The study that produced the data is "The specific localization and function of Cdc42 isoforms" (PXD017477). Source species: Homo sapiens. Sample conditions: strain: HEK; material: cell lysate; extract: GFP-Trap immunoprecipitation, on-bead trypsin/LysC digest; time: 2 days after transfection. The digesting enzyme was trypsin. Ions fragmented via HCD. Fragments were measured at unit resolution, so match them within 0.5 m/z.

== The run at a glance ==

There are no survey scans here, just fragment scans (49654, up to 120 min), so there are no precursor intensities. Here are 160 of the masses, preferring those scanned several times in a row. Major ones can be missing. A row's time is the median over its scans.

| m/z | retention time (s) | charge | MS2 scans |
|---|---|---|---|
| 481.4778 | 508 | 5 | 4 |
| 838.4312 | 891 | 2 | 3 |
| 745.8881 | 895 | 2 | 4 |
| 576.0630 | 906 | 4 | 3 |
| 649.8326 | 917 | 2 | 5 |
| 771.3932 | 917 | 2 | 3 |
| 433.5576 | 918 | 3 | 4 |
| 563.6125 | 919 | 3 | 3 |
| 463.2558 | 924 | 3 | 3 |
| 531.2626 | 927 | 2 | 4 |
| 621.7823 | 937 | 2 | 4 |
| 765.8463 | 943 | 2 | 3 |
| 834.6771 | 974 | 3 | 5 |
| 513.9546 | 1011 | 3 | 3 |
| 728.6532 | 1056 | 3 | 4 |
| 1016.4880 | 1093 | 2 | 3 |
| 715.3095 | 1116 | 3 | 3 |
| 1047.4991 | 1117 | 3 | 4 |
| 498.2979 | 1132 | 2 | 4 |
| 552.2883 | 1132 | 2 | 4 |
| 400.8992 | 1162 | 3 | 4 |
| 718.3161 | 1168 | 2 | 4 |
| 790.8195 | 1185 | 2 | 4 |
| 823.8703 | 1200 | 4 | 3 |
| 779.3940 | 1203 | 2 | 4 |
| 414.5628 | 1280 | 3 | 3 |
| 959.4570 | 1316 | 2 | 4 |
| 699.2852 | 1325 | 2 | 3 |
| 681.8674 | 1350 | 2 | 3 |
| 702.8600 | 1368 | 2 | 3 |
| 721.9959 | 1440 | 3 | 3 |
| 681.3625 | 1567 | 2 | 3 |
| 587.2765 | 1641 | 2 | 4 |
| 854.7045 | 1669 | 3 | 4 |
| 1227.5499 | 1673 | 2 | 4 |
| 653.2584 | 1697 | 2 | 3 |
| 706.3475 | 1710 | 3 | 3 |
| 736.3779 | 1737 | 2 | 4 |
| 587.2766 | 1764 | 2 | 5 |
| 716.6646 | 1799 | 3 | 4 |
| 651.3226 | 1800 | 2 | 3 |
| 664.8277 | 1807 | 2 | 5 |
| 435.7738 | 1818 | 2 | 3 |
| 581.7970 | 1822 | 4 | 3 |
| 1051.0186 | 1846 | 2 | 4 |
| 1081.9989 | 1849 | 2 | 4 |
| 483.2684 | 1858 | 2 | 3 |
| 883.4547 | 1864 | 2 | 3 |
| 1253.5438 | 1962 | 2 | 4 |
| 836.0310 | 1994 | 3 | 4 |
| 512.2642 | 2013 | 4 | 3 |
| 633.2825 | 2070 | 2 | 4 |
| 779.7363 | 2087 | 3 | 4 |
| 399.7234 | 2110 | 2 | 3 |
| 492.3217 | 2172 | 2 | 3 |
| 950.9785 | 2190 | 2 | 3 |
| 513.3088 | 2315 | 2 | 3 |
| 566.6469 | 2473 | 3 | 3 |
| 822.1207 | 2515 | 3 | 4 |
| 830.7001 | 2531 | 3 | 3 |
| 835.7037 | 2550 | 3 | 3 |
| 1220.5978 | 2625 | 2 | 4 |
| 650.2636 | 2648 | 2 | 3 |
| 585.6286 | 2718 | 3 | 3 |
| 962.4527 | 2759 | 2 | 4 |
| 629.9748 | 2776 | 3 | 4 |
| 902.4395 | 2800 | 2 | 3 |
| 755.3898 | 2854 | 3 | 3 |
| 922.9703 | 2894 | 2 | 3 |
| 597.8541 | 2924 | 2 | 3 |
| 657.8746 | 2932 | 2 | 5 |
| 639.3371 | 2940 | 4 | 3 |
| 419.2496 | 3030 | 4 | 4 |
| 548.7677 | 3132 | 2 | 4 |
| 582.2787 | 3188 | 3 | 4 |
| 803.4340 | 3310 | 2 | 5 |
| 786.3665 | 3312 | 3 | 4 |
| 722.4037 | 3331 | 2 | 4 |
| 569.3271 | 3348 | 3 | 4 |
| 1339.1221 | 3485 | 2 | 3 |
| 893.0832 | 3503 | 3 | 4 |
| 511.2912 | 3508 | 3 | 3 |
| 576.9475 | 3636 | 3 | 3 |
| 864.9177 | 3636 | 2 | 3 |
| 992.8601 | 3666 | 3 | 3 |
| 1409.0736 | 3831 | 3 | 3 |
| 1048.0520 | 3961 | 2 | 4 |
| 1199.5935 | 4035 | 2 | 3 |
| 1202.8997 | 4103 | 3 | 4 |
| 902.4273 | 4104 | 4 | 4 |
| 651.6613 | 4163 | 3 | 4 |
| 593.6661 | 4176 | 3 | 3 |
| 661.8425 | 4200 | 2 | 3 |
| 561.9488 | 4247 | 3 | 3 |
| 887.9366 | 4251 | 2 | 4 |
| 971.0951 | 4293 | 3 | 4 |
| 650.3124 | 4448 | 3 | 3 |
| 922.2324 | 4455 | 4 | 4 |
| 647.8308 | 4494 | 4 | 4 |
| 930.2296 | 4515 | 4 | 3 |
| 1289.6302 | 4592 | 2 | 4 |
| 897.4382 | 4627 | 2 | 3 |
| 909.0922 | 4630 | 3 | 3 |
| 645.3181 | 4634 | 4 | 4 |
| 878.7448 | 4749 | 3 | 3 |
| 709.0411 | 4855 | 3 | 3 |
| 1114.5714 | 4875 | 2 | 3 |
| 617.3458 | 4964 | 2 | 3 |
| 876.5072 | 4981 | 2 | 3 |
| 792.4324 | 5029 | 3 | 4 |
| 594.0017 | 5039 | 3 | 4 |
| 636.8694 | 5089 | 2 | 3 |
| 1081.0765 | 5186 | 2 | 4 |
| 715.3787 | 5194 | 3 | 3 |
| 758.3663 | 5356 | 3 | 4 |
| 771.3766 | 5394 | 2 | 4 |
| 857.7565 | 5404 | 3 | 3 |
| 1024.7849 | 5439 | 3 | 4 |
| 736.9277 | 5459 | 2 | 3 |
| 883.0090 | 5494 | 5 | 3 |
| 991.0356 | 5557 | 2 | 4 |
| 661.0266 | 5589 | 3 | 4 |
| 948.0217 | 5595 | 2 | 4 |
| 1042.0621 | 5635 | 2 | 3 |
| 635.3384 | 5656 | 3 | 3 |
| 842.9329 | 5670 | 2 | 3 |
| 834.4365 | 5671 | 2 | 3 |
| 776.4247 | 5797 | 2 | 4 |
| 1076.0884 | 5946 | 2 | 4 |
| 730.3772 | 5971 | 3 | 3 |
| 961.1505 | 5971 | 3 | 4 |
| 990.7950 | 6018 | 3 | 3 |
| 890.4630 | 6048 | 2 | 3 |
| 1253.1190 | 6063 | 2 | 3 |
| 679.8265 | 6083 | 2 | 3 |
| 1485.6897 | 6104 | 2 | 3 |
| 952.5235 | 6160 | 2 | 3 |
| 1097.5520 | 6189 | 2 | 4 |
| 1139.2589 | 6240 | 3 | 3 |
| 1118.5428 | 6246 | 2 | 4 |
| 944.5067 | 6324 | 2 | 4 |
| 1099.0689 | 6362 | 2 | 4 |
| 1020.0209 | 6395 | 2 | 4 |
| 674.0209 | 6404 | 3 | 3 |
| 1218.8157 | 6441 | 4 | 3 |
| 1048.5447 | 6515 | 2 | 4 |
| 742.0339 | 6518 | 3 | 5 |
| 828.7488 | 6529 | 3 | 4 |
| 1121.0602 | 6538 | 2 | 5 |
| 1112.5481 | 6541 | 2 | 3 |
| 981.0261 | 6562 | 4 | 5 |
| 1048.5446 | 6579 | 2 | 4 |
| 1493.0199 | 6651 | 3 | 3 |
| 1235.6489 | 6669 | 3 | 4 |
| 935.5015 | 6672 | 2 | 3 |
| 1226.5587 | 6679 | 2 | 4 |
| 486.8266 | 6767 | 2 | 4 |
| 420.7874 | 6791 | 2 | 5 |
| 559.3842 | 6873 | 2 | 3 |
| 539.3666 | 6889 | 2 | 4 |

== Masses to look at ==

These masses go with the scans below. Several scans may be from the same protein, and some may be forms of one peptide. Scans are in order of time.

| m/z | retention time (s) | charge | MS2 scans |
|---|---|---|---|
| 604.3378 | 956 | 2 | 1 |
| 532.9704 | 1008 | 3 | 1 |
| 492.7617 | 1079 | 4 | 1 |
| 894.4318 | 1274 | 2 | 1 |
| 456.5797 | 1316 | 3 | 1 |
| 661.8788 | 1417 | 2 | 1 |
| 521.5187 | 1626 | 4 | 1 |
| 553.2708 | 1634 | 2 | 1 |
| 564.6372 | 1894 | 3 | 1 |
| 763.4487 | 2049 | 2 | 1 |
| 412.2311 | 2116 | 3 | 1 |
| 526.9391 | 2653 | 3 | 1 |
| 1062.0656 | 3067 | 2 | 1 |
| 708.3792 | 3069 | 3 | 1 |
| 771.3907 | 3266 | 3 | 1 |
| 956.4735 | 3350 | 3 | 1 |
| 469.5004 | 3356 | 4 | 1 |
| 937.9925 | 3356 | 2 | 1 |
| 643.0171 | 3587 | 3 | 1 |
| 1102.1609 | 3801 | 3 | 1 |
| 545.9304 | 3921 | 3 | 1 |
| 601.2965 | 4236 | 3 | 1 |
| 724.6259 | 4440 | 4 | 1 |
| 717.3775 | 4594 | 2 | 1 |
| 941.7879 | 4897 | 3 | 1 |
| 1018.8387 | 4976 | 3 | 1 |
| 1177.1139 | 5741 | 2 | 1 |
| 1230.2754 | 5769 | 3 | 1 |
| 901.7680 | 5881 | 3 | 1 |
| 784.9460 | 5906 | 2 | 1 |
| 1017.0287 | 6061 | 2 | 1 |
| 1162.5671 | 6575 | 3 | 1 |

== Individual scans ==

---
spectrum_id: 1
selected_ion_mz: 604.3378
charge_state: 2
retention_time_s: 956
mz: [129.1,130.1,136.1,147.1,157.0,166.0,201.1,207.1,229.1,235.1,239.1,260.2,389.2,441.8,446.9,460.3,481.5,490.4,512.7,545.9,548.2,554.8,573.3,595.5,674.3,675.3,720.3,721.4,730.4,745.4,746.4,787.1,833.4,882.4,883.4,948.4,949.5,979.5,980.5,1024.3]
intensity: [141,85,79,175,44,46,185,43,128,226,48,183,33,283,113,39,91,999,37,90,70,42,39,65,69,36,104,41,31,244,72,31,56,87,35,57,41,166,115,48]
ID: VEPHATIAEIK
Probability correct: 99%
From: Very-long-chain enoyl-CoA reductase (TECR, Q9NZ01)
Fragment annotation: 129.1 -> y1-H2O, 147.1 -> y1, 201.1 -> a2, 229.1 -> b2, 260.2 -> y2, 389.2 -> y3, 441.8 -> y8 2+, 460.3 -> y4, 481.5 -> y9-H2O 2+, 490.4 -> y9 2+, 545.9 -> y10-H2O 2+, 554.8 -> y10 2+, 573.3 -> y5, 595.5 -> p-H2O 2+, 674.3 -> y6, 675.3 -> y6 M+1, 720.3 -> a7, 730.4 -> b7-H2O, 745.4 -> y7, 746.4 -> y7 M+1, 882.4 -> y8, 883.4 -> y8 M+1, 948.4 -> b9, 949.5 -> b9 M+1, 979.5 -> y9, 980.5 -> y9 M+1

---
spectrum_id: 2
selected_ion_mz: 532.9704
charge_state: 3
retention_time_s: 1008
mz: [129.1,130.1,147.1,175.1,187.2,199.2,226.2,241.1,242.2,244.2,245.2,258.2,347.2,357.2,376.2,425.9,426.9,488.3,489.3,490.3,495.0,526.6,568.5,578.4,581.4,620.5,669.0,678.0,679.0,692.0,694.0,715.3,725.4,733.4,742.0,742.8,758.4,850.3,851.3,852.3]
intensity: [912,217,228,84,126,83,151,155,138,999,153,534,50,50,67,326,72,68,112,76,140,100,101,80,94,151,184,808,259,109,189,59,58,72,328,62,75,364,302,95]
ID: LKDMELAHRELLK isolated at M+1
Probability correct: 99%
From: Rho guanine nucleotide exchange factor 11 (ARHGEF11, O15085)
Fragment annotation: 129.1 -> y1-H2O, 147.1 -> y1, 187.2 -> y3 2+, 357.2 -> b3, 488.3 -> b4, 495.0 -> y12 3+, 526.6 -> p-H2O 3+, 620.5 -> y10 2+, 669.0 -> b11 2+ or y11-H2O 2+, 678.0 -> y11 2+, 725.4 -> b12 2+, 742.0 -> y12 2+

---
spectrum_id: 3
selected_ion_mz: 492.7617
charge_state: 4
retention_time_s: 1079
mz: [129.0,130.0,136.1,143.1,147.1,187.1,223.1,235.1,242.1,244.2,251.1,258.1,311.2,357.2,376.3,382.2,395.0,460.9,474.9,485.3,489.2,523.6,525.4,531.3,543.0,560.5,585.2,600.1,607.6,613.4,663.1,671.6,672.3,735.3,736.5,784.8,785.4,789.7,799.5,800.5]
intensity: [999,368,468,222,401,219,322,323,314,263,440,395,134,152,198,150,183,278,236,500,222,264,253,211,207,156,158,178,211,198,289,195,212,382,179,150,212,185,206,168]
ID: no peptide assigned

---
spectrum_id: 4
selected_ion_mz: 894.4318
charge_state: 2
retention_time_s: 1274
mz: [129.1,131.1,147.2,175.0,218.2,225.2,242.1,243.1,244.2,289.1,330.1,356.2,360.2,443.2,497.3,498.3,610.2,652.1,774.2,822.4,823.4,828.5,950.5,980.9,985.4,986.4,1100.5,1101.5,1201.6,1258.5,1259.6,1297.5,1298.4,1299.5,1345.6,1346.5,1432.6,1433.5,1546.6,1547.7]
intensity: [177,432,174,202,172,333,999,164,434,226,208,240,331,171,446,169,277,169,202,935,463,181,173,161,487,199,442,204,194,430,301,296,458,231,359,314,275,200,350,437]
ID: IQNSSGTDYPDIHAAAK
Probability correct: 99%
From: Kinetochore-associated protein 1 (KNTC1, P50748)
Fragment annotation: 129.1 -> y1-H2O, 147.2 -> y1, 218.2 -> y2, 242.1 -> b2, 289.1 -> y3, 356.2 -> b3, 360.2 -> y4, 443.2 -> b4, 497.3 -> y5, 498.3 -> y5 M+1, 610.2 -> y6, 774.2 -> y15 2+, 822.4 -> y8, 823.4 -> y8 M+1, 985.4 -> y9, 986.4 -> y9 M+1, 1100.5 -> y10, 1101.5 -> y10 M+1, 1201.6 -> y11, 1258.5 -> y12, 1259.6 -> y12 M+1, 1345.6 -> y13, 1346.5 -> y13 M+1, 1432.6 -> y14, 1433.5 -> y14 M+1, 1546.6 -> y15

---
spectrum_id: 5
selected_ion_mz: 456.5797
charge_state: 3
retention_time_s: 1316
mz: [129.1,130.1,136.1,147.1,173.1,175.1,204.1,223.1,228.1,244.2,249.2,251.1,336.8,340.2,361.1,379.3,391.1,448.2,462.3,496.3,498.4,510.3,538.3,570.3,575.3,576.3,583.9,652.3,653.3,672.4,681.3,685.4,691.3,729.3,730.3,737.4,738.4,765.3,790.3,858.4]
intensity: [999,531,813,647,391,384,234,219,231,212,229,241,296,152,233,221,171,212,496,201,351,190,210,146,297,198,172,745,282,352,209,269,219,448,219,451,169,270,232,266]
ID: KMIHEGPLTWR
Probability correct: 99%
From: Rho guanine nucleotide exchange factor 11 (ARHGEF11, O15085)
Fragment annotation: 175.1 -> y1, 336.8 -> y5 2+, 361.1 -> y2, 462.3 -> y3, 498.4 -> y8 2+, 510.3 -> b4, 575.3 -> y4, 672.4 -> y5, 729.3 -> y6, 730.3 -> y6 M+1, 858.4 -> y7

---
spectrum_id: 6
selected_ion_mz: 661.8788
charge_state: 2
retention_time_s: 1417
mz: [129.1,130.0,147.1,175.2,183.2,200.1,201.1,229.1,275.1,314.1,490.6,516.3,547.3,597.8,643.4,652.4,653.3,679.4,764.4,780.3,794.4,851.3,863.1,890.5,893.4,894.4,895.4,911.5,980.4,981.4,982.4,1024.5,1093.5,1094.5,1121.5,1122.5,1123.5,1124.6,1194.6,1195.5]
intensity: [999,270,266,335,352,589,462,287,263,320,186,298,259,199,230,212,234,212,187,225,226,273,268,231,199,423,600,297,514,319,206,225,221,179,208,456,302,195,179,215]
ID: KAVIFCLSADKK
Probability correct: 90%
From: Destrin (DSTN, P60981)
Fragment annotation: 129.1 -> y1-H2O, 147.1 -> y1, 183.2 -> b2-NH3, 200.1 -> b2, 275.1 -> y2, 597.8 -> y11 2+, 643.4 -> y6-H2O, 764.4 -> y7, 893.4 -> y8-H2O, 894.4 -> y8-NH3, 911.5 -> y8, 1024.5 -> y9, 1123.5 -> y10, 1124.6 -> y10 M+1, 1194.6 -> y11

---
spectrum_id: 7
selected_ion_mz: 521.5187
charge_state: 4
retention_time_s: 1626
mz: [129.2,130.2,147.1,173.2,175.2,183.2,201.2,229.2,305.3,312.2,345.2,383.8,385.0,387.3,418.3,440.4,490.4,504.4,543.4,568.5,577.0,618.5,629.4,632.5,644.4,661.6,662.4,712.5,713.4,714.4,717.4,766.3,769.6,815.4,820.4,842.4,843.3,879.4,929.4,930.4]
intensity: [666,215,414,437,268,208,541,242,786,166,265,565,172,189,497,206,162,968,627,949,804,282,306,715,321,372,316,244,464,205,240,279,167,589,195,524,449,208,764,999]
ID: MREIVHIQAGQCGNQIGTK
Probability correct: 90%
From: Tubulin beta-6 chain (TUBB6, Q9BUF5)
Fragment annotation: 129.2 -> y1-H2O, 147.1 -> y1, 305.3 -> y3, 383.8 -> b6 2+, 418.3 -> y4, 440.4 -> b7 2+, 504.4 -> b8 2+, 568.5 -> b10 2+, 629.4 -> b5, 632.5 -> b11 2+, 712.5 -> b13 2+, 717.4 -> y7, 766.3 -> b6, 769.6 -> b14 2+, 820.4 -> y8, 879.4 -> b7

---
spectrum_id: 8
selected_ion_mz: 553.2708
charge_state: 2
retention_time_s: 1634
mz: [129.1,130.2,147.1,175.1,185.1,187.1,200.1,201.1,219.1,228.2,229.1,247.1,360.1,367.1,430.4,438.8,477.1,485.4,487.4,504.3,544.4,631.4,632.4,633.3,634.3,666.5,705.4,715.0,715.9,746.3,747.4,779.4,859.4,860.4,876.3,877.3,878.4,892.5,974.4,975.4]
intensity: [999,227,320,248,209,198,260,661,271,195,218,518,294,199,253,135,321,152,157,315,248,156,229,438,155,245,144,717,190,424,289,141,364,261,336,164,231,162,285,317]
ID: MDLIEHYGK
Probability correct: 99%
From: GPN-loop GTPase 2 (GPN2, Q9H9Y4)
Fragment annotation: 129.1 -> y1-H2O, 147.1 -> y1, 187.1 -> y2-NH3, 219.1 -> a2, 229.1 -> b2-H2O, 247.1 -> b2, 360.1 -> b3, 367.1 -> y3, 430.4 -> y7 2+, 504.3 -> y4, 544.4 -> p-H2O 2+, 633.3 -> y5, 634.3 -> y5 M+1, 746.3 -> y6, 859.4 -> y7, 974.4 -> y8

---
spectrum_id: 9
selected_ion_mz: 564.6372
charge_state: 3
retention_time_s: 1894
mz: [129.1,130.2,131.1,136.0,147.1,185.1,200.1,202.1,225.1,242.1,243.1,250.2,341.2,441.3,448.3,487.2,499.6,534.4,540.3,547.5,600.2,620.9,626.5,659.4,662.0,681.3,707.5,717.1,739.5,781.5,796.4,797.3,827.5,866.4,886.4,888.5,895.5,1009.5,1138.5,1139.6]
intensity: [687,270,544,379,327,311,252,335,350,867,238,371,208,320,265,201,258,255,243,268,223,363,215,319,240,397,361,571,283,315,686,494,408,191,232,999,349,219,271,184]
ID: IQQAIENVDFSTAKK
Probability correct: 99%
From: Kinetochore-associated protein 1 (KNTC1, P50748)
Fragment annotation: 129.1 -> y1-H2O, 147.1 -> y1, 225.1 -> b2-NH3, 242.1 -> b2, 341.2 -> y6 2+, 441.3 -> b4, 448.3 -> y8 2+, 534.4 -> y5, 626.5 -> y11 2+, 662.0 -> y12 2+, 681.3 -> y6, 796.4 -> y7, 895.5 -> y8, 1009.5 -> y9, 1138.5 -> y10, 1139.6 -> y10 M+1

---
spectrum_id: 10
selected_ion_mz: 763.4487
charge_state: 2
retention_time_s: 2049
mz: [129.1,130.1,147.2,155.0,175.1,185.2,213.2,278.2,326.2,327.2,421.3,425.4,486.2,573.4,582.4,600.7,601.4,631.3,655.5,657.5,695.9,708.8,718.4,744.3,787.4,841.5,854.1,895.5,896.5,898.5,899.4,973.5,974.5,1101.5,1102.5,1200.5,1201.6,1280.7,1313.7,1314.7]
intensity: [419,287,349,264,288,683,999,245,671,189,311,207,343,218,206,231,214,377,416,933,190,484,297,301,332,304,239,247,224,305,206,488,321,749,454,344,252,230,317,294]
ID: IVLVQSVRPGGAAMK
Probability correct: 99%
From: Rho guanine nucleotide exchange factor 11 (ARHGEF11, O15085)
Fragment annotation: 129.1 -> y1-H2O, 147.2 -> y1, 185.2 -> a2, 213.2 -> b2, 278.2 -> y2, 326.2 -> b3, 425.4 -> b4, 600.7 -> y12 2+, 631.3 -> y7, 657.5 -> y13 2+, 787.4 -> y8, 895.5 -> b8, 973.5 -> y10, 974.5 -> y10 M+1, 1101.5 -> y11, 1102.5 -> y11 M+1, 1200.5 -> y12, 1201.6 -> y12 M+1, 1313.7 -> y13, 1314.7 -> y13 M+1

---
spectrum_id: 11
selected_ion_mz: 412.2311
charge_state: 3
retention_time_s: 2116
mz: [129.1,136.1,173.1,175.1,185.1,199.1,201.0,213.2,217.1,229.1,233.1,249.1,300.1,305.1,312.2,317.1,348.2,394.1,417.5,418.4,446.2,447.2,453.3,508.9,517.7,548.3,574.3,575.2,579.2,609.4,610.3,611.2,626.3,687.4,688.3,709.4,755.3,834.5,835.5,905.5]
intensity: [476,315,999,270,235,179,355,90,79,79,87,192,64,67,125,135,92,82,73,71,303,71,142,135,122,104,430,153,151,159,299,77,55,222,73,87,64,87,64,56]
ID: TVEAFLKEAAR
Probability correct: 99%
From: Translation initiation factor eIF2B subunit beta (EIF2B2, P49770)
Fragment annotation: 173.1 -> a2, 175.1 -> y1, 201.0 -> b2, 229.1 -> y2-NH3, 300.1 -> y3-NH3, 317.1 -> y3, 446.2 -> y4, 447.2 -> y4 M+1, 453.3 -> y8 2+, 508.9 -> y9-H2O 2+, 517.7 -> y9 2+, 548.3 -> b5, 574.3 -> y5, 575.2 -> y5 M+1, 687.4 -> y6, 688.3 -> y6 M+1, 834.5 -> y7, 905.5 -> y8

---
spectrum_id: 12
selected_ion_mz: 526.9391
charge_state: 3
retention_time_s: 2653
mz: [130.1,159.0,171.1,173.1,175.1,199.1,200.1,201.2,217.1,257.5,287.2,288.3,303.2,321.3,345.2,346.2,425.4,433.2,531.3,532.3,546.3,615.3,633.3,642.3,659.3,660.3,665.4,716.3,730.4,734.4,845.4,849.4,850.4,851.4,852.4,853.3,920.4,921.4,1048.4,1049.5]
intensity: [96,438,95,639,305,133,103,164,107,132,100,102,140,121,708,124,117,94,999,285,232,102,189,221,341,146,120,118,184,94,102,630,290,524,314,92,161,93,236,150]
ID: FRELSTDAQWGIR
Probability correct: 99%
From: Kinetochore-associated protein 1 (KNTC1, P50748)
Fragment annotation: 159.0 -> Imm-W, 173.1 -> y3 2+, 175.1 -> y1, 217.1 -> b3 2+, 287.2 -> b2-NH3, 288.3 -> y2, 345.2 -> y3, 425.4 -> b7 2+, 433.2 -> b3, 531.3 -> y4, 532.3 -> y4 M+1, 546.3 -> b4, 615.3 -> b5-H2O, 633.3 -> b5, 642.3 -> y5-NH3, 659.3 -> y5, 660.3 -> y5 M+1, 716.3 -> y12 2+ or b6-H2O, 730.4 -> y6, 734.4 -> b6, 845.4 -> y7, 849.4 -> b7, 850.4 -> b7 M+1, 920.4 -> b8, 921.4 -> b8 M+1, 1048.4 -> b9, 1049.5 -> b9 M+1

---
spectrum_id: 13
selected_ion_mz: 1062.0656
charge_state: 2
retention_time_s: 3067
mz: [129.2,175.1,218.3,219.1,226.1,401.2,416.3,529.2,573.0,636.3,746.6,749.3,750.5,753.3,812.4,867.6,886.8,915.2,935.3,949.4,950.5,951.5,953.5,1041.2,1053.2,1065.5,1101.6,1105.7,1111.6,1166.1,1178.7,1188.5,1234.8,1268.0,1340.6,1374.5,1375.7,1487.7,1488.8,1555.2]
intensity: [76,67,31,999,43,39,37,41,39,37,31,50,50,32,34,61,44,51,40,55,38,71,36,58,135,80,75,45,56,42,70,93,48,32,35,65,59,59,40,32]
ID: KGTHIVLWTGDQELELQR
Probability correct: 90%
From: Protein timeless homolog (TIMELESS, Q9UNS1)
Fragment annotation: 175.1 -> y1, 416.3 -> y3, 636.3 -> b6, 749.3 -> b7, 935.3 -> b8, 1053.2 -> p-H2O 2+, 1065.5 -> a10, 1188.5 -> y10, 1374.5 -> y11, 1375.7 -> y11 M+1, 1487.7 -> y12, 1488.8 -> y12 M+1

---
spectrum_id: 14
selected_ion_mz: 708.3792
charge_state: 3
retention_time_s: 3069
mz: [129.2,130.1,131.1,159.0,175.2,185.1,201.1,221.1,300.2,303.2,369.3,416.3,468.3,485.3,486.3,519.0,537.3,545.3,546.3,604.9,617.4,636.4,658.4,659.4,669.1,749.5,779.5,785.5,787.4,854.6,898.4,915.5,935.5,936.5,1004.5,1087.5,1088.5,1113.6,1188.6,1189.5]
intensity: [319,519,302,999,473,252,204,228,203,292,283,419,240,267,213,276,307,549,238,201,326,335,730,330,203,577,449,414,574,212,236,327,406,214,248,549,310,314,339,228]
The same neutral mass as scan 13, in a different charge state and at about the same time. Recurring here: that scan's b6, b7, b8, y1, y3 and y10.
ID: KGTHIVLWTGDQELELQR
Probability correct: 99%
From: Protein timeless homolog (TIMELESS, Q9UNS1)
Fragment annotation: 159.0 -> Imm-W, 175.2 -> y1, 303.2 -> y2, 416.3 -> y3, 468.3 -> b8 2+, 519.0 -> b9 2+, 537.3 -> b5, 545.3 -> y4, 546.3 -> y4 M+1, 604.9 -> b11 2+, 636.4 -> b6, 658.4 -> y5, 659.4 -> y5 M+1, 669.1 -> b12 2+, 749.5 -> b7, 787.4 -> y6, 854.6 -> b15 2+, 898.4 -> y7-NH3, 915.5 -> y7, 935.5 -> b8, 936.5 -> b8 M+1, 1087.5 -> y9, 1088.5 -> y9 M+1, 1188.6 -> y10, 1189.5 -> y10 M+1

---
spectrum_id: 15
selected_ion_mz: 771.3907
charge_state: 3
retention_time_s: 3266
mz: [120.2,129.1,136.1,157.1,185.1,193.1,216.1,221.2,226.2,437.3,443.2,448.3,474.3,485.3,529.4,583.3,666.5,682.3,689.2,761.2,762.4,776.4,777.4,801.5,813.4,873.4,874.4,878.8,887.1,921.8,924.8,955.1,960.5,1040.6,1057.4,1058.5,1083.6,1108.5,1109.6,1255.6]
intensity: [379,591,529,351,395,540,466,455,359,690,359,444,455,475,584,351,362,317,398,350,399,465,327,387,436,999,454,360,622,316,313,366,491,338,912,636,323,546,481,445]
ID: SQNLPKPLTEFPSPAEQPTCK
Probability correct: 90%
From: UBX domain-containing protein 8 (UBXN8, O00124)
Fragment annotation: 120.2 -> Imm-F, 216.1 -> b2, 437.3 -> y8 2+, 443.2 -> b4, 448.3 -> y4, 529.4 -> y10 2+, 776.4 -> y7, 873.4 -> y8, 874.4 -> y8 M+1, 887.1 -> y16 2+, 960.5 -> y9, 1057.4 -> y10, 1058.5 -> y10 M+1, 1083.6 -> b20 2+, 1108.5 -> b10, 1109.6 -> b10 M+1, 1255.6 -> b11

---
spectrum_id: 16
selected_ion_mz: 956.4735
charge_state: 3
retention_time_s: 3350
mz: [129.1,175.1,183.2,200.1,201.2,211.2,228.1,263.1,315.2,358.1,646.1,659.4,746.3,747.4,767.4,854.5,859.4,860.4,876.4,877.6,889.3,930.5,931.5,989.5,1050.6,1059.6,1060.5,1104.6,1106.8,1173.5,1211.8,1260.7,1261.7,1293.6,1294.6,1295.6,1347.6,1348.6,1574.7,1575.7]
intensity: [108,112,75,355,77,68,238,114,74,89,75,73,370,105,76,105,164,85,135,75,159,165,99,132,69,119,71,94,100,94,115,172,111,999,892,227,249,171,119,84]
ID: SDPVVSYRETVSEESNVLCLSKSPNK
Probability correct: 60%
From: Elongation factor 2 (EEF2, P13639), if the peptide is right
Fragment annotation: 129.1 -> y1-H2O, 175.1 -> a2, 200.1 -> b4 2+, 358.1 -> y3, 859.4 -> y8-NH3, 860.4 -> y8-NH3 M+1, 876.4 -> y8, 877.6 -> y8 M+1, 889.3 -> y24 3+, 989.5 -> y9, 1104.6 -> b20 2+

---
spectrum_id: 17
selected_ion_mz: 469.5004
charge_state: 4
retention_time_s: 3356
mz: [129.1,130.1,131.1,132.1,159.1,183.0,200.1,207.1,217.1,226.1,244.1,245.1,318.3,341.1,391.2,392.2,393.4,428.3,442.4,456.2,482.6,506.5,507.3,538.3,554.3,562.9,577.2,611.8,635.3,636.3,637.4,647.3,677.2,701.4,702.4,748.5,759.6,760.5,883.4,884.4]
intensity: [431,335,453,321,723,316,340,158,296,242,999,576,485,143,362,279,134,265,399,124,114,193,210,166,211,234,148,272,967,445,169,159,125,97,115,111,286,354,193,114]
ID: AQSAPDKDKWLPFFPK
Probability correct: 99%
From: Rho guanine nucleotide exchange factor 11 (ARHGEF11, O15085)
Fragment annotation: 129.1 -> y1-H2O, 159.1 -> Imm-W, 183.0 -> b2-NH3, 200.1 -> b2, 226.1 -> y2-H2O, 244.1 -> y2, 318.3 -> y5 2+, 341.1 -> b4-NH3, 391.2 -> y3, 538.3 -> y4, 577.2 -> b15 3+, 611.8 -> b11-H2O 2+, 635.3 -> y5, 636.3 -> y5 M+1, 748.5 -> y6, 759.6 -> y12 2+

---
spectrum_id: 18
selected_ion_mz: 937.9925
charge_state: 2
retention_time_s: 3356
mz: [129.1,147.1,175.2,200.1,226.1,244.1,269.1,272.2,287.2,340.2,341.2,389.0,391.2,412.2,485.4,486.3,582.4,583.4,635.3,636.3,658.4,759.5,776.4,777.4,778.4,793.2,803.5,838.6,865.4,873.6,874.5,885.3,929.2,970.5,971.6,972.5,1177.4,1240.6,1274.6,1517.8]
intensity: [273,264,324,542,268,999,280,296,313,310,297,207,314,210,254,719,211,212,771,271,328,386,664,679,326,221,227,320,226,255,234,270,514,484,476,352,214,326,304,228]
Same neutral mass as scan 17, in a different charge state and at about the same time. Recurring here: that scan's b2, y2, y3, y5 and y12 2+.
ID: AQSAPDKDKWLPFFPK
Probability correct: 99%
From: Rho guanine nucleotide exchange factor 11 (ARHGEF11, O15085)
Fragment annotation: 129.1 -> y1-H2O, 147.1 -> y1, 200.1 -> b2, 226.1 -> y2-H2O, 244.1 -> y2, 269.1 -> b3-H2O, 287.2 -> b3, 340.2 -> b4-H2O, 391.2 -> y3, 635.3 -> y5, 636.3 -> y5 M+1, 759.5 -> y12 2+, 838.6 -> y14 2+, 865.4 -> b15 2+, 929.2 -> p-H2O 2+, 1240.6 -> b11, 1517.8 -> y12

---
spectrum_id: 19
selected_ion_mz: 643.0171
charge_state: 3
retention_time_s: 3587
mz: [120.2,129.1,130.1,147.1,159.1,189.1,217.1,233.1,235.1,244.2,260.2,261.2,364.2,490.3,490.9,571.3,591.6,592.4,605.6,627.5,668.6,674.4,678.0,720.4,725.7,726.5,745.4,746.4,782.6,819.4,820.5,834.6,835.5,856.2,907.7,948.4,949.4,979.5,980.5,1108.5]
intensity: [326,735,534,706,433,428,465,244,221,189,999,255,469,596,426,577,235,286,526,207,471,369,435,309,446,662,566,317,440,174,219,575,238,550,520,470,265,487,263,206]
Relative to scan 1, the neutral mass is about 719.37 Da heavier. Recurring here: scan 1's y1, y2, y6, y7, y9 and y9 2+. Shifted by that mass: scan 1's b2 to 948.4 (b8 here), y3 to 1108.5 (y10 here).
ID: LCFLDKVEPHATIAEIK
Probability correct: 90%
From: Very-long-chain enoyl-CoA reductase (TECR, Q9NZ01)
Fragment annotation: 120.2 -> Imm-F, 129.1 -> y1-H2O, 147.1 -> y1, 189.1 -> a2, 217.1 -> b2, 260.2 -> y2, 364.2 -> b3, 490.3 -> y9 2+, 571.3 -> y15 3+, 591.6 -> b10 2+, 592.4 -> b5, 605.6 -> y16 3+, 627.5 -> b11 2+, 668.6 -> y12 2+, 674.4 -> y6, 678.0 -> b12 2+, 720.4 -> b6, 725.7 -> y13 2+ or b13-H2O 2+, 745.4 -> y7, 746.4 -> y7 M+1, 782.6 -> y14 2+, 819.4 -> b7, 834.6 -> b15 2+, 856.2 -> y15 2+, 907.7 -> y16 2+, 948.4 -> b8, 949.4 -> b8 M+1, 979.5 -> y9, 980.5 -> y9 M+1, 1108.5 -> y10

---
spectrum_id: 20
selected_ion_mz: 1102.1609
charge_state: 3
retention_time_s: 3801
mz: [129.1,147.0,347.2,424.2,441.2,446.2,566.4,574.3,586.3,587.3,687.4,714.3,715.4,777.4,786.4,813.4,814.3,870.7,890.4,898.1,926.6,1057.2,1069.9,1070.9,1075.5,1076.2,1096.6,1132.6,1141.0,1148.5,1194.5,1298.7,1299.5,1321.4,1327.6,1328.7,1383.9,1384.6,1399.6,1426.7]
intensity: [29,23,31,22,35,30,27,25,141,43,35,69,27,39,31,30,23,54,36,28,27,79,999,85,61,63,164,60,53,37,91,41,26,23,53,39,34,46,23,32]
ID: T(ph)RNSGIWESPELDRNLAEDASSTEAAGGYK
Probability correct: 60%
Also possible: TRNS(ph)GIWESPELDRNLAEDASSTEAAGGYK (20%)
From: Rho guanine nucleotide exchange factor 11 (ARHGEF11, O15085)
Fragment annotation (best match): 129.1 -> y1-H2O, 147.0 -> y1, 441.2 -> b4-H3PO4, 566.4 -> y6, 1069.9 -> p-H3PO4 3+, 1096.6 -> p-H2O 3+, 1141.0 -> y22 2+, 1298.7 -> y24 2+, 1321.4 -> b24-H3PO4 2+, 1383.9 -> y26 2+

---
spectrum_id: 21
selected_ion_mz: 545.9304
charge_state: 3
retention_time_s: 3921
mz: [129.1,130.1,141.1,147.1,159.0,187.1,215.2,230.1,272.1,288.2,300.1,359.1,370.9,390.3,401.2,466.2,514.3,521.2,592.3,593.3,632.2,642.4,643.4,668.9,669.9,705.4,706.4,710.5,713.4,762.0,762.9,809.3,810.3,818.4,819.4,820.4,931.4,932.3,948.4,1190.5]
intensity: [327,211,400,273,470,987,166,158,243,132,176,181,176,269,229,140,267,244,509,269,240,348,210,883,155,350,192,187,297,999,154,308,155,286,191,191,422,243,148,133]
ID: LWDRNMDIAMGWK
Probability correct: 99%
From: tRNA methyltransferase 10 homolog C (TRMT10C, Q7L0Y3)
Fragment annotation: 129.1 -> y1-H2O, 147.1 -> y1, 159.0 -> Imm-W, 272.1 -> a2, 300.1 -> b2, 390.3 -> y3, 466.2 -> b7 2+, 521.2 -> y4, 592.3 -> y5, 668.9 -> y11 2+, 705.4 -> y6, 706.4 -> y6 M+1, 762.0 -> y12 2+, 931.4 -> b7, 932.3 -> b7 M+1

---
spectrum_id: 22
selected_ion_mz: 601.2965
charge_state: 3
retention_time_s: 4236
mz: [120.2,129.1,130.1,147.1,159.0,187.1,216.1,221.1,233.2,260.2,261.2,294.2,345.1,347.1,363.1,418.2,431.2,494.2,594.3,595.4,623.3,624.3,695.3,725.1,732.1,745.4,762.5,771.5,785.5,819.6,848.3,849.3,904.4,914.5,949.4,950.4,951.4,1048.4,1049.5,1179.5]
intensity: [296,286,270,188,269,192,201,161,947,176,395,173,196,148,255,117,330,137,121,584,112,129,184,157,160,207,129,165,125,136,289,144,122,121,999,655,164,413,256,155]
ID: IFFTNMVTCSQVHFK
Probability correct: 90%
From: Protein zwilch homolog (ZWILCH, Q9H900)
Fragment annotation: 120.2 -> Imm-F, 129.1 -> y1-H2O, 147.1 -> y1, 216.1 -> y3 2+, 233.2 -> a2, 261.2 -> b2, 294.2 -> y2, 418.2 -> b7-H2O 2+, 431.2 -> y3, 595.4 -> p-H2O 3+, 623.3 -> b5, 745.4 -> y6, 762.5 -> y13-H2O 2+, 771.5 -> y13 2+, 848.3 -> y7, 849.3 -> y7 M+1, 949.4 -> y8, 950.4 -> y8 M+1, 1048.4 -> y9, 1049.5 -> y9 M+1, 1179.5 -> y10

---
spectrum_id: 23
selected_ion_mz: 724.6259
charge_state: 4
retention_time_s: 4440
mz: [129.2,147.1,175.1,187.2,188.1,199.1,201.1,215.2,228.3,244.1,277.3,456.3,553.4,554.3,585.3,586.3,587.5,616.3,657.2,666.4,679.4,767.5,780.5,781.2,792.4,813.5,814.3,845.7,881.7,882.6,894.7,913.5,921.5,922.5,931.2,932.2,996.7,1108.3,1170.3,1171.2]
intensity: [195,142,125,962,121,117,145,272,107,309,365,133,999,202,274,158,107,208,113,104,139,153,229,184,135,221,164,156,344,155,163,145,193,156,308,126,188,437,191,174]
ID: TLDQVTDMMVANSHNLIVTVKPANQR
Probability correct: 90%
From: Partitioning defective 6 homolog alpha (PARD6A, Q9NPB6)
Fragment annotation: 175.1 -> y1, 187.2 -> a2, 215.2 -> b2, 585.3 -> y5, 813.5 -> y22 3+, 881.7 -> y16 2+, 894.7 -> y24 3+, 913.5 -> y8, 931.2 -> y17 2+, 996.7 -> y18 2+, 1170.3 -> y21 2+

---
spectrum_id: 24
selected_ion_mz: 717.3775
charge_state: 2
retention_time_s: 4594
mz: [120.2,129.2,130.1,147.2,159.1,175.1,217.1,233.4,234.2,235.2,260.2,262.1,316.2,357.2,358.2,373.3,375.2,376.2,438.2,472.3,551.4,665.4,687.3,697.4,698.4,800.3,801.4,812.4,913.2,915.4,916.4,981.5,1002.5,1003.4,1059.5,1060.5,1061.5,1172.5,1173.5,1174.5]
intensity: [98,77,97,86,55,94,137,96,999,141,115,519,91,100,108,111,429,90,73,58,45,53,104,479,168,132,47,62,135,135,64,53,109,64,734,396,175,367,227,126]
ID: NFLGSCDPQVILK
Probability correct: 90%
From: Kinetochore-associated protein 1 (KNTC1, P50748)
Fragment annotation: 120.2 -> Imm-F, 129.2 -> y1-H2O, 130.1 -> y1-NH3, 147.2 -> y1, 234.2 -> a2, 260.2 -> y2, 262.1 -> b2, 357.2 -> b3-H2O, 358.2 -> b3-NH3, 373.3 -> y3, 375.2 -> b3, 376.2 -> b3 M+1, 472.3 -> y4, 697.4 -> y6, 698.4 -> y6 M+1, 812.4 -> y7, 915.4 -> y8, 916.4 -> y8 M+1, 1002.5 -> y9, 1003.4 -> y9 M+1, 1059.5 -> y10, 1060.5 -> y10 M+1, 1061.5 -> b10, 1172.5 -> y11, 1173.5 -> y11 M+1

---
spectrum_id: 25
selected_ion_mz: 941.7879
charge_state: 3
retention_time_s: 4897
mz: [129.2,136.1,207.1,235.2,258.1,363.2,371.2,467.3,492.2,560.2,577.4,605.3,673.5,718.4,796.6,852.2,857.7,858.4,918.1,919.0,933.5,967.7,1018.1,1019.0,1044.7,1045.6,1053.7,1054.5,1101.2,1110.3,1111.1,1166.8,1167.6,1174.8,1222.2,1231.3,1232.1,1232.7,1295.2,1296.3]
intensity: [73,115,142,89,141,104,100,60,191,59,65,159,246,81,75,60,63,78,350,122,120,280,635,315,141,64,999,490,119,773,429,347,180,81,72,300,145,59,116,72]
ID: AYQELLATVNEMDISPDEAVRESSR
Probability correct: 90%
From: Protein timeless homolog (TIMELESS, Q9UNS1)
Fragment annotation: 136.1 -> Imm-Y, 207.1 -> a2, 235.2 -> b2, 363.2 -> b3, 467.3 -> y8 2+, 492.2 -> b4, 577.4 -> a5, 605.3 -> b5, 673.5 -> y12 2+ or b12-H2O 2+, 718.4 -> b6, 918.1 -> y16 2+, 933.5 -> y8, 967.7 -> y17 2+, 1018.1 -> y18 2+, 1044.7 -> y19-H2O 2+, 1053.7 -> y19 2+, 1101.2 -> y20-H2O 2+, 1110.3 -> y20 2+, 1166.8 -> y21 2+, 1222.2 -> y22-H2O 2+, 1231.3 -> y22 2+, 1295.2 -> y23 2+

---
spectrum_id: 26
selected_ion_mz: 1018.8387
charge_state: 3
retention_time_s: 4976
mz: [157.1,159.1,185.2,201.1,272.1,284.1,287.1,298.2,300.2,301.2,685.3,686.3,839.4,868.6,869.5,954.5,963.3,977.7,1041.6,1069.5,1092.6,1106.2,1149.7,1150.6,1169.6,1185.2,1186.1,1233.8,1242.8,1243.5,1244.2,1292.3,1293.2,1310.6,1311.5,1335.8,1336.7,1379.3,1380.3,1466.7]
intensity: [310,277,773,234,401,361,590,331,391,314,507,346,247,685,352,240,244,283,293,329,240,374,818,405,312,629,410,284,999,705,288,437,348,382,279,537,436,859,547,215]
ID: LALSSVDASEQTEWQQLVDDAKENLHK
Probability correct: 99%
From: Kinetochore-associated protein 1 (KNTC1, P50748)
Fragment annotation: 157.1 -> a2, 159.1 -> Imm-W, 185.2 -> b2, 284.1 -> y2, 298.2 -> b3, 839.4 -> y7, 954.5 -> y8, 977.7 -> y16 2+, 1041.6 -> y17 2+, 1069.5 -> y9, 1106.2 -> y18 2+, 1149.7 -> y19 2+, 1185.2 -> y20 2+, 1233.8 -> y21-H2O 2+, 1242.8 -> y21 2+, 1292.3 -> y22 2+, 1335.8 -> y23 2+, 1379.3 -> y24 2+

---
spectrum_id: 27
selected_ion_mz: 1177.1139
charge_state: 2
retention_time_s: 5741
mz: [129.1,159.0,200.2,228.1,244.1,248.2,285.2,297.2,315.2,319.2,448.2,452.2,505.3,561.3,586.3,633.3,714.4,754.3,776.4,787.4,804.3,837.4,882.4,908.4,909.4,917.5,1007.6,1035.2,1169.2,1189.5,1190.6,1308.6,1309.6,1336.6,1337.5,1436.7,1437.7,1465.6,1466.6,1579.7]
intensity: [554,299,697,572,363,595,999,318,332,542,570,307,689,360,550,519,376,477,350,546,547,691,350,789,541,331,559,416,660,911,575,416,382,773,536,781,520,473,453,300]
ID: GVQYLNEIKDSVVAGFQWATK
Probability correct: 99%
From: Elongation factor 2 (EEF2, P13639)
Fragment annotation: 129.1 -> a2, 159.0 -> Imm-W, 248.2 -> y2, 285.2 -> b3, 319.2 -> y3, 448.2 -> b4, 505.3 -> y4, 561.3 -> b5, 633.3 -> y5, 776.4 -> a7, 787.4 -> b7-NH3 or b15 2+, 804.3 -> b7, 837.4 -> y7, 908.4 -> y8, 909.4 -> y8 M+1, 917.5 -> b8, 1007.6 -> y9, 1035.2 -> y18 2+, 1308.6 -> y12, 1309.6 -> y12 M+1, 1436.7 -> y13, 1437.7 -> y13 M+1

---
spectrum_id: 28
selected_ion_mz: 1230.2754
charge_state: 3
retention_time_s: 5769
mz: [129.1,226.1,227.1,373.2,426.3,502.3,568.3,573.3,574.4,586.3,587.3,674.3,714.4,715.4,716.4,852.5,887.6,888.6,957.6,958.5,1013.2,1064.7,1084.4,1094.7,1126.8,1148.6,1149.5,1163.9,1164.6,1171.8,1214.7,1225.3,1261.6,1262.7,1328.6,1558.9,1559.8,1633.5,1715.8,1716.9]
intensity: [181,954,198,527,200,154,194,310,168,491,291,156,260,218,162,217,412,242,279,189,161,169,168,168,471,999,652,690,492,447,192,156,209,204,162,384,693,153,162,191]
ID: LSPQFPNEEDSFHKFVAPEEVLPFTEGDILEK
Probability correct: 90%
From: Translation initiation factor eIF2B subunit beta (EIF2B2, P49770)
Fragment annotation: 129.1 -> y1-H2O, 426.3 -> b4, 502.3 -> y4, 573.3 -> b5, 674.3 -> y6, 1148.6 -> y10, 1149.5 -> y10 M+1, 1163.9 -> y30 3+, 1214.7 -> b21 2+, 1261.6 -> y11, 1262.7 -> y11 M+1, 1558.9 -> y27 2+, 1715.8 -> y15, 1716.9 -> y15 M+1

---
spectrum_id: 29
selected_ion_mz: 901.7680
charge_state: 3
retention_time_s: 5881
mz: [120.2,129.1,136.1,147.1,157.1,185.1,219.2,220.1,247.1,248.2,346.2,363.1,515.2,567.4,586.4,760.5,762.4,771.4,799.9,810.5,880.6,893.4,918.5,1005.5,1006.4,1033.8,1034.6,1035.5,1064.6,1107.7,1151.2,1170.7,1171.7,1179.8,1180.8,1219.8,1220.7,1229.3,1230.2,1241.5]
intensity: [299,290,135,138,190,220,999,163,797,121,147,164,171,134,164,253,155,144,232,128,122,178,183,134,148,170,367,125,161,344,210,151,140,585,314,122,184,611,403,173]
ID: FVVGSFGTCLQHSVSNFMNATLSEK
Probability correct: 90%
From: Kinetochore-associated protein 1 (KNTC1, P50748)
Fragment annotation: 120.2 -> Imm-F, 129.1 -> y1-H2O, 147.1 -> y1, 219.2 -> a2, 247.1 -> b2, 346.2 -> b3, 363.1 -> y3, 762.4 -> y7, 893.4 -> y8, 1005.5 -> y18 2+, 1033.8 -> y19 2+, 1107.7 -> y20 2+, 1151.2 -> y21 2+, 1179.8 -> y22 2+, 1229.3 -> y23 2+, 1241.5 -> y11

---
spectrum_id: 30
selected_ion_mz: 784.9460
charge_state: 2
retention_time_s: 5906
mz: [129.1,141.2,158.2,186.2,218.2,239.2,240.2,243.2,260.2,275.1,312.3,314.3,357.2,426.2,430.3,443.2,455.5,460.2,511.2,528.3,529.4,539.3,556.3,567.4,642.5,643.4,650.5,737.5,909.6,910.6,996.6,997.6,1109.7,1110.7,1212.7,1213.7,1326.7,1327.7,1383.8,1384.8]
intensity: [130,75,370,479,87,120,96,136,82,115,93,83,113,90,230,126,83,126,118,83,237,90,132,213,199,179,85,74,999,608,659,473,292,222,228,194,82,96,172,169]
ID: NAGNCLSPAVIVGLLK
Probability correct: 90%
From: D-3-phosphoglycerate dehydrogenase (PHGDH, O43175)
Fragment annotation: 129.1 -> y1-H2O, 158.2 -> a2, 186.2 -> b2, 243.2 -> y2-NH3 or b3, 260.2 -> y2, 357.2 -> b4, 430.3 -> y4, 443.2 -> b5-NH3, 455.5 -> y9 2+, 460.2 -> b5, 529.4 -> y5, 556.3 -> b6-NH3, 642.5 -> y6, 909.6 -> y9, 910.6 -> y9 M+1, 996.6 -> y10, 997.6 -> y10 M+1, 1109.7 -> y11, 1110.7 -> y11 M+1, 1212.7 -> y12, 1213.7 -> y12 M+1, 1326.7 -> y13, 1383.8 -> y14, 1384.8 -> y14 M+1

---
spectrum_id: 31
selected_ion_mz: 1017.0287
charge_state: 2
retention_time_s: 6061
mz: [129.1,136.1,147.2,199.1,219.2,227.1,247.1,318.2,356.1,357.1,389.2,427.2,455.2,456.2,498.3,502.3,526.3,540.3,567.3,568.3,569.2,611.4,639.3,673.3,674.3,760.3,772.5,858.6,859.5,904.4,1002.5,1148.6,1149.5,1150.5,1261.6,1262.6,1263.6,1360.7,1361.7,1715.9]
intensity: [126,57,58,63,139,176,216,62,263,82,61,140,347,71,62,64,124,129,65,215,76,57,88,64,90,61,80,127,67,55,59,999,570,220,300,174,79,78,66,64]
Relative to scan 28, the neutral mass is about 1655.76 Da lighter. Recurring here: that scan's y4, y6, y10, y11 and y15.
ID: FVAPEEVLPFTEGDILEK
Probability correct: 99%
From: Translation initiation factor eIF2B subunit beta (EIF2B2, P49770)
Fragment annotation: 129.1 -> y1-H2O, 147.2 -> y1, 219.2 -> a2, 247.1 -> b2, 318.2 -> b3, 389.2 -> y3, 502.3 -> y4, 526.3 -> b5-H2O, 673.3 -> b6, 674.3 -> y6, 772.5 -> b7, 858.6 -> y15 2+, 904.4 -> y8, 1148.6 -> y10, 1149.5 -> y10 M+1, 1261.6 -> y11, 1262.6 -> y11 M+1, 1360.7 -> y12, 1361.7 -> y12 M+1, 1715.9 -> y15

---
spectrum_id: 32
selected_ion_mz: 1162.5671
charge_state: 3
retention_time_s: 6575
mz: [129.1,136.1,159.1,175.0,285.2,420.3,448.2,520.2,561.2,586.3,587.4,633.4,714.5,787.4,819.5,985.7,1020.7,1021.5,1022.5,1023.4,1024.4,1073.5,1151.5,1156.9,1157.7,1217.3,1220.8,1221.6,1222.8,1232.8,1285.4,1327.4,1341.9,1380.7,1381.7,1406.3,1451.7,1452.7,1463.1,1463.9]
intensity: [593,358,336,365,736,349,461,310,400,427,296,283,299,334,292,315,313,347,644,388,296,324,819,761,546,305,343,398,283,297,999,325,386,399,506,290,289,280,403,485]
Against scan 27, this peptide measures about 1132.47 Da heavier. The peaks in common include that scan's b3, b4 and b5. Moved by the same mass: that scan's y2 to 1380.7 (y12 here), y3 to 1451.7 (y13 here).
ID: GVQYLNEIKDSVVAGFQWATKEGALCEENMR
Probability correct: 90%
From: Elongation factor 2 (EEF2, P13639)
Fragment annotation: 129.1 -> a2, 136.1 -> Imm-Y, 159.1 -> Imm-W, 175.0 -> y1, 285.2 -> b3, 420.3 -> y3, 448.2 -> b4, 561.2 -> b5, 714.5 -> b13-H2O 2+ or y19 3+, 787.4 -> b15 2+ or b7-NH3, 819.5 -> y14 2+, 985.7 -> y17 2+, 1022.5 -> y9, 1023.4 -> y9 M+1, 1151.5 -> y10, 1156.9 -> p-H2O 3+, 1232.8 -> b22 2+, 1285.4 -> y23 2+, 1341.9 -> y24 2+, 1380.7 -> y12, 1406.3 -> y25 2+, 1451.7 -> y13, 1452.7 -> y13 M+1, 1463.1 -> y26 2+

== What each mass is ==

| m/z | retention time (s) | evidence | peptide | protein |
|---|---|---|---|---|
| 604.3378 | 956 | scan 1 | VEPHATIAEIK | TECR |
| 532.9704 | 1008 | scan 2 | LKDMELAHRELLK isolated at M+1 | ARHGEF11 |
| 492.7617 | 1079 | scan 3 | unassigned | - |
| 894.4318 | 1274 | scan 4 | IQNSSGTDYPDIHAAAK | KNTC1 |
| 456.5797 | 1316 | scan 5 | KMIHEGPLTWR | ARHGEF11 |
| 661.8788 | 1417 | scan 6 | KAVIFCLSADKK | DSTN |
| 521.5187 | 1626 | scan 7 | MREIVHIQAGQCGNQIGTK | TUBB6 |
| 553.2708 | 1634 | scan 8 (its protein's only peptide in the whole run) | MDLIEHYGK | GPN2 (rests on one peptide) |
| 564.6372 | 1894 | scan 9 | IQQAIENVDFSTAKK | KNTC1 |
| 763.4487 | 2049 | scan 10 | IVLVQSVRPGGAAMK | ARHGEF11 |
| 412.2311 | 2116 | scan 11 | TVEAFLKEAAR | EIF2B2 |
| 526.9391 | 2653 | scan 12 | FRELSTDAQWGIR | KNTC1 |
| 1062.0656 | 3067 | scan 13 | KGTHIVLWTGDQELELQR | TIMELESS |
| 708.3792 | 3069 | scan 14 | KGTHIVLWTGDQELELQR | TIMELESS |
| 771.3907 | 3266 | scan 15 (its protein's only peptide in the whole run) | SQNLPKPLTEFPSPAEQPTCK | UBXN8 (rests on one peptide) |
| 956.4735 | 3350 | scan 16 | SDPVVSYRETVSEESNVLCLSKSPNK (uncertain) | EEF2, if the peptide is right |
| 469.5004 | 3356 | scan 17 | AQSAPDKDKWLPFFPK | ARHGEF11 |
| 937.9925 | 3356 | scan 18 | AQSAPDKDKWLPFFPK | ARHGEF11 |
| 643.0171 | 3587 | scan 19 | LCFLDKVEPHATIAEIK | TECR |
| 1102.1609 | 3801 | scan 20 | T(ph)RNSGIWESPELDRNLAEDASSTEAAGGYK (site uncertain) | ARHGEF11 |
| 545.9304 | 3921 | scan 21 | LWDRNMDIAMGWK | TRMT10C |
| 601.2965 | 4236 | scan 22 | IFFTNMVTCSQVHFK | ZWILCH |
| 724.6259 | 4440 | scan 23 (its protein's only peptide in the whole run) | TLDQVTDMMVANSHNLIVTVKPANQR | PARD6A (rests on one peptide) |
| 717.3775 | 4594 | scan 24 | NFLGSCDPQVILK | KNTC1 |
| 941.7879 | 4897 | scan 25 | AYQELLATVNEMDISPDEAVRESSR | TIMELESS |
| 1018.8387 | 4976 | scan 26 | LALSSVDASEQTEWQQLVDDAKENLHK | KNTC1 |
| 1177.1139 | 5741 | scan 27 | GVQYLNEIKDSVVAGFQWATK | EEF2 |
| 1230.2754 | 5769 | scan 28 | LSPQFPNEEDSFHKFVAPEEVLPFTEGDILEK | EIF2B2 |
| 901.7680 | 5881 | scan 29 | FVVGSFGTCLQHSVSNFMNATLSEK | KNTC1 |
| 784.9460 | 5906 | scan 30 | NAGNCLSPAVIVGLLK | PHGDH |
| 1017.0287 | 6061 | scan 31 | FVAPEEVLPFTEGDILEK | EIF2B2 |
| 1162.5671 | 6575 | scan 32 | GVQYLNEIKDSVVAGFQWATKEGALCEENMR | EEF2 |

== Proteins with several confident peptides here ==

- Scans 1 and 19: 2 peptides of Very-long-chain enoyl-CoA reductase (TECR, Q9NZ01). These scans cover residues 17-33 of its 308 residues.
- Scans 2, 5, 10, 17, 18 and 20: 5 peptides of Rho guanine nucleotide exchange factor 11 (ARHGEF11, O15085). These scans cover residues 66-80, 499-514, 965-975, 1292-1321 and 1439-1451 of its 1522 residues.
- Scans 4, 9, 12, 24, 26 and 29: 6 peptides of Kinetochore-associated protein 1 (KNTC1, P50748). These scans cover residues 172-186, 438-464, 1274-1298, 1398-1410, 1786-1802 and 2094-2106 of its 2209 residues.
- Scans 11, 28 and 31: 3 peptides of Translation initiation factor eIF2B subunit beta (EIF2B2, P49770). These scans cover residues 173-183 and 274-305 of its 351 residues.
- Scans 13, 14 and 25: 2 peptides of Protein timeless homolog (TIMELESS, Q9UNS1). These scans cover residues 442-466 and 882-899 of its 1208 residues.
- Scans 27 and 32: 2 peptides of Elongation factor 2 (EEF2, P13639). These scans cover residues 668-698 of its 858 residues. Scan 16 may belong here too.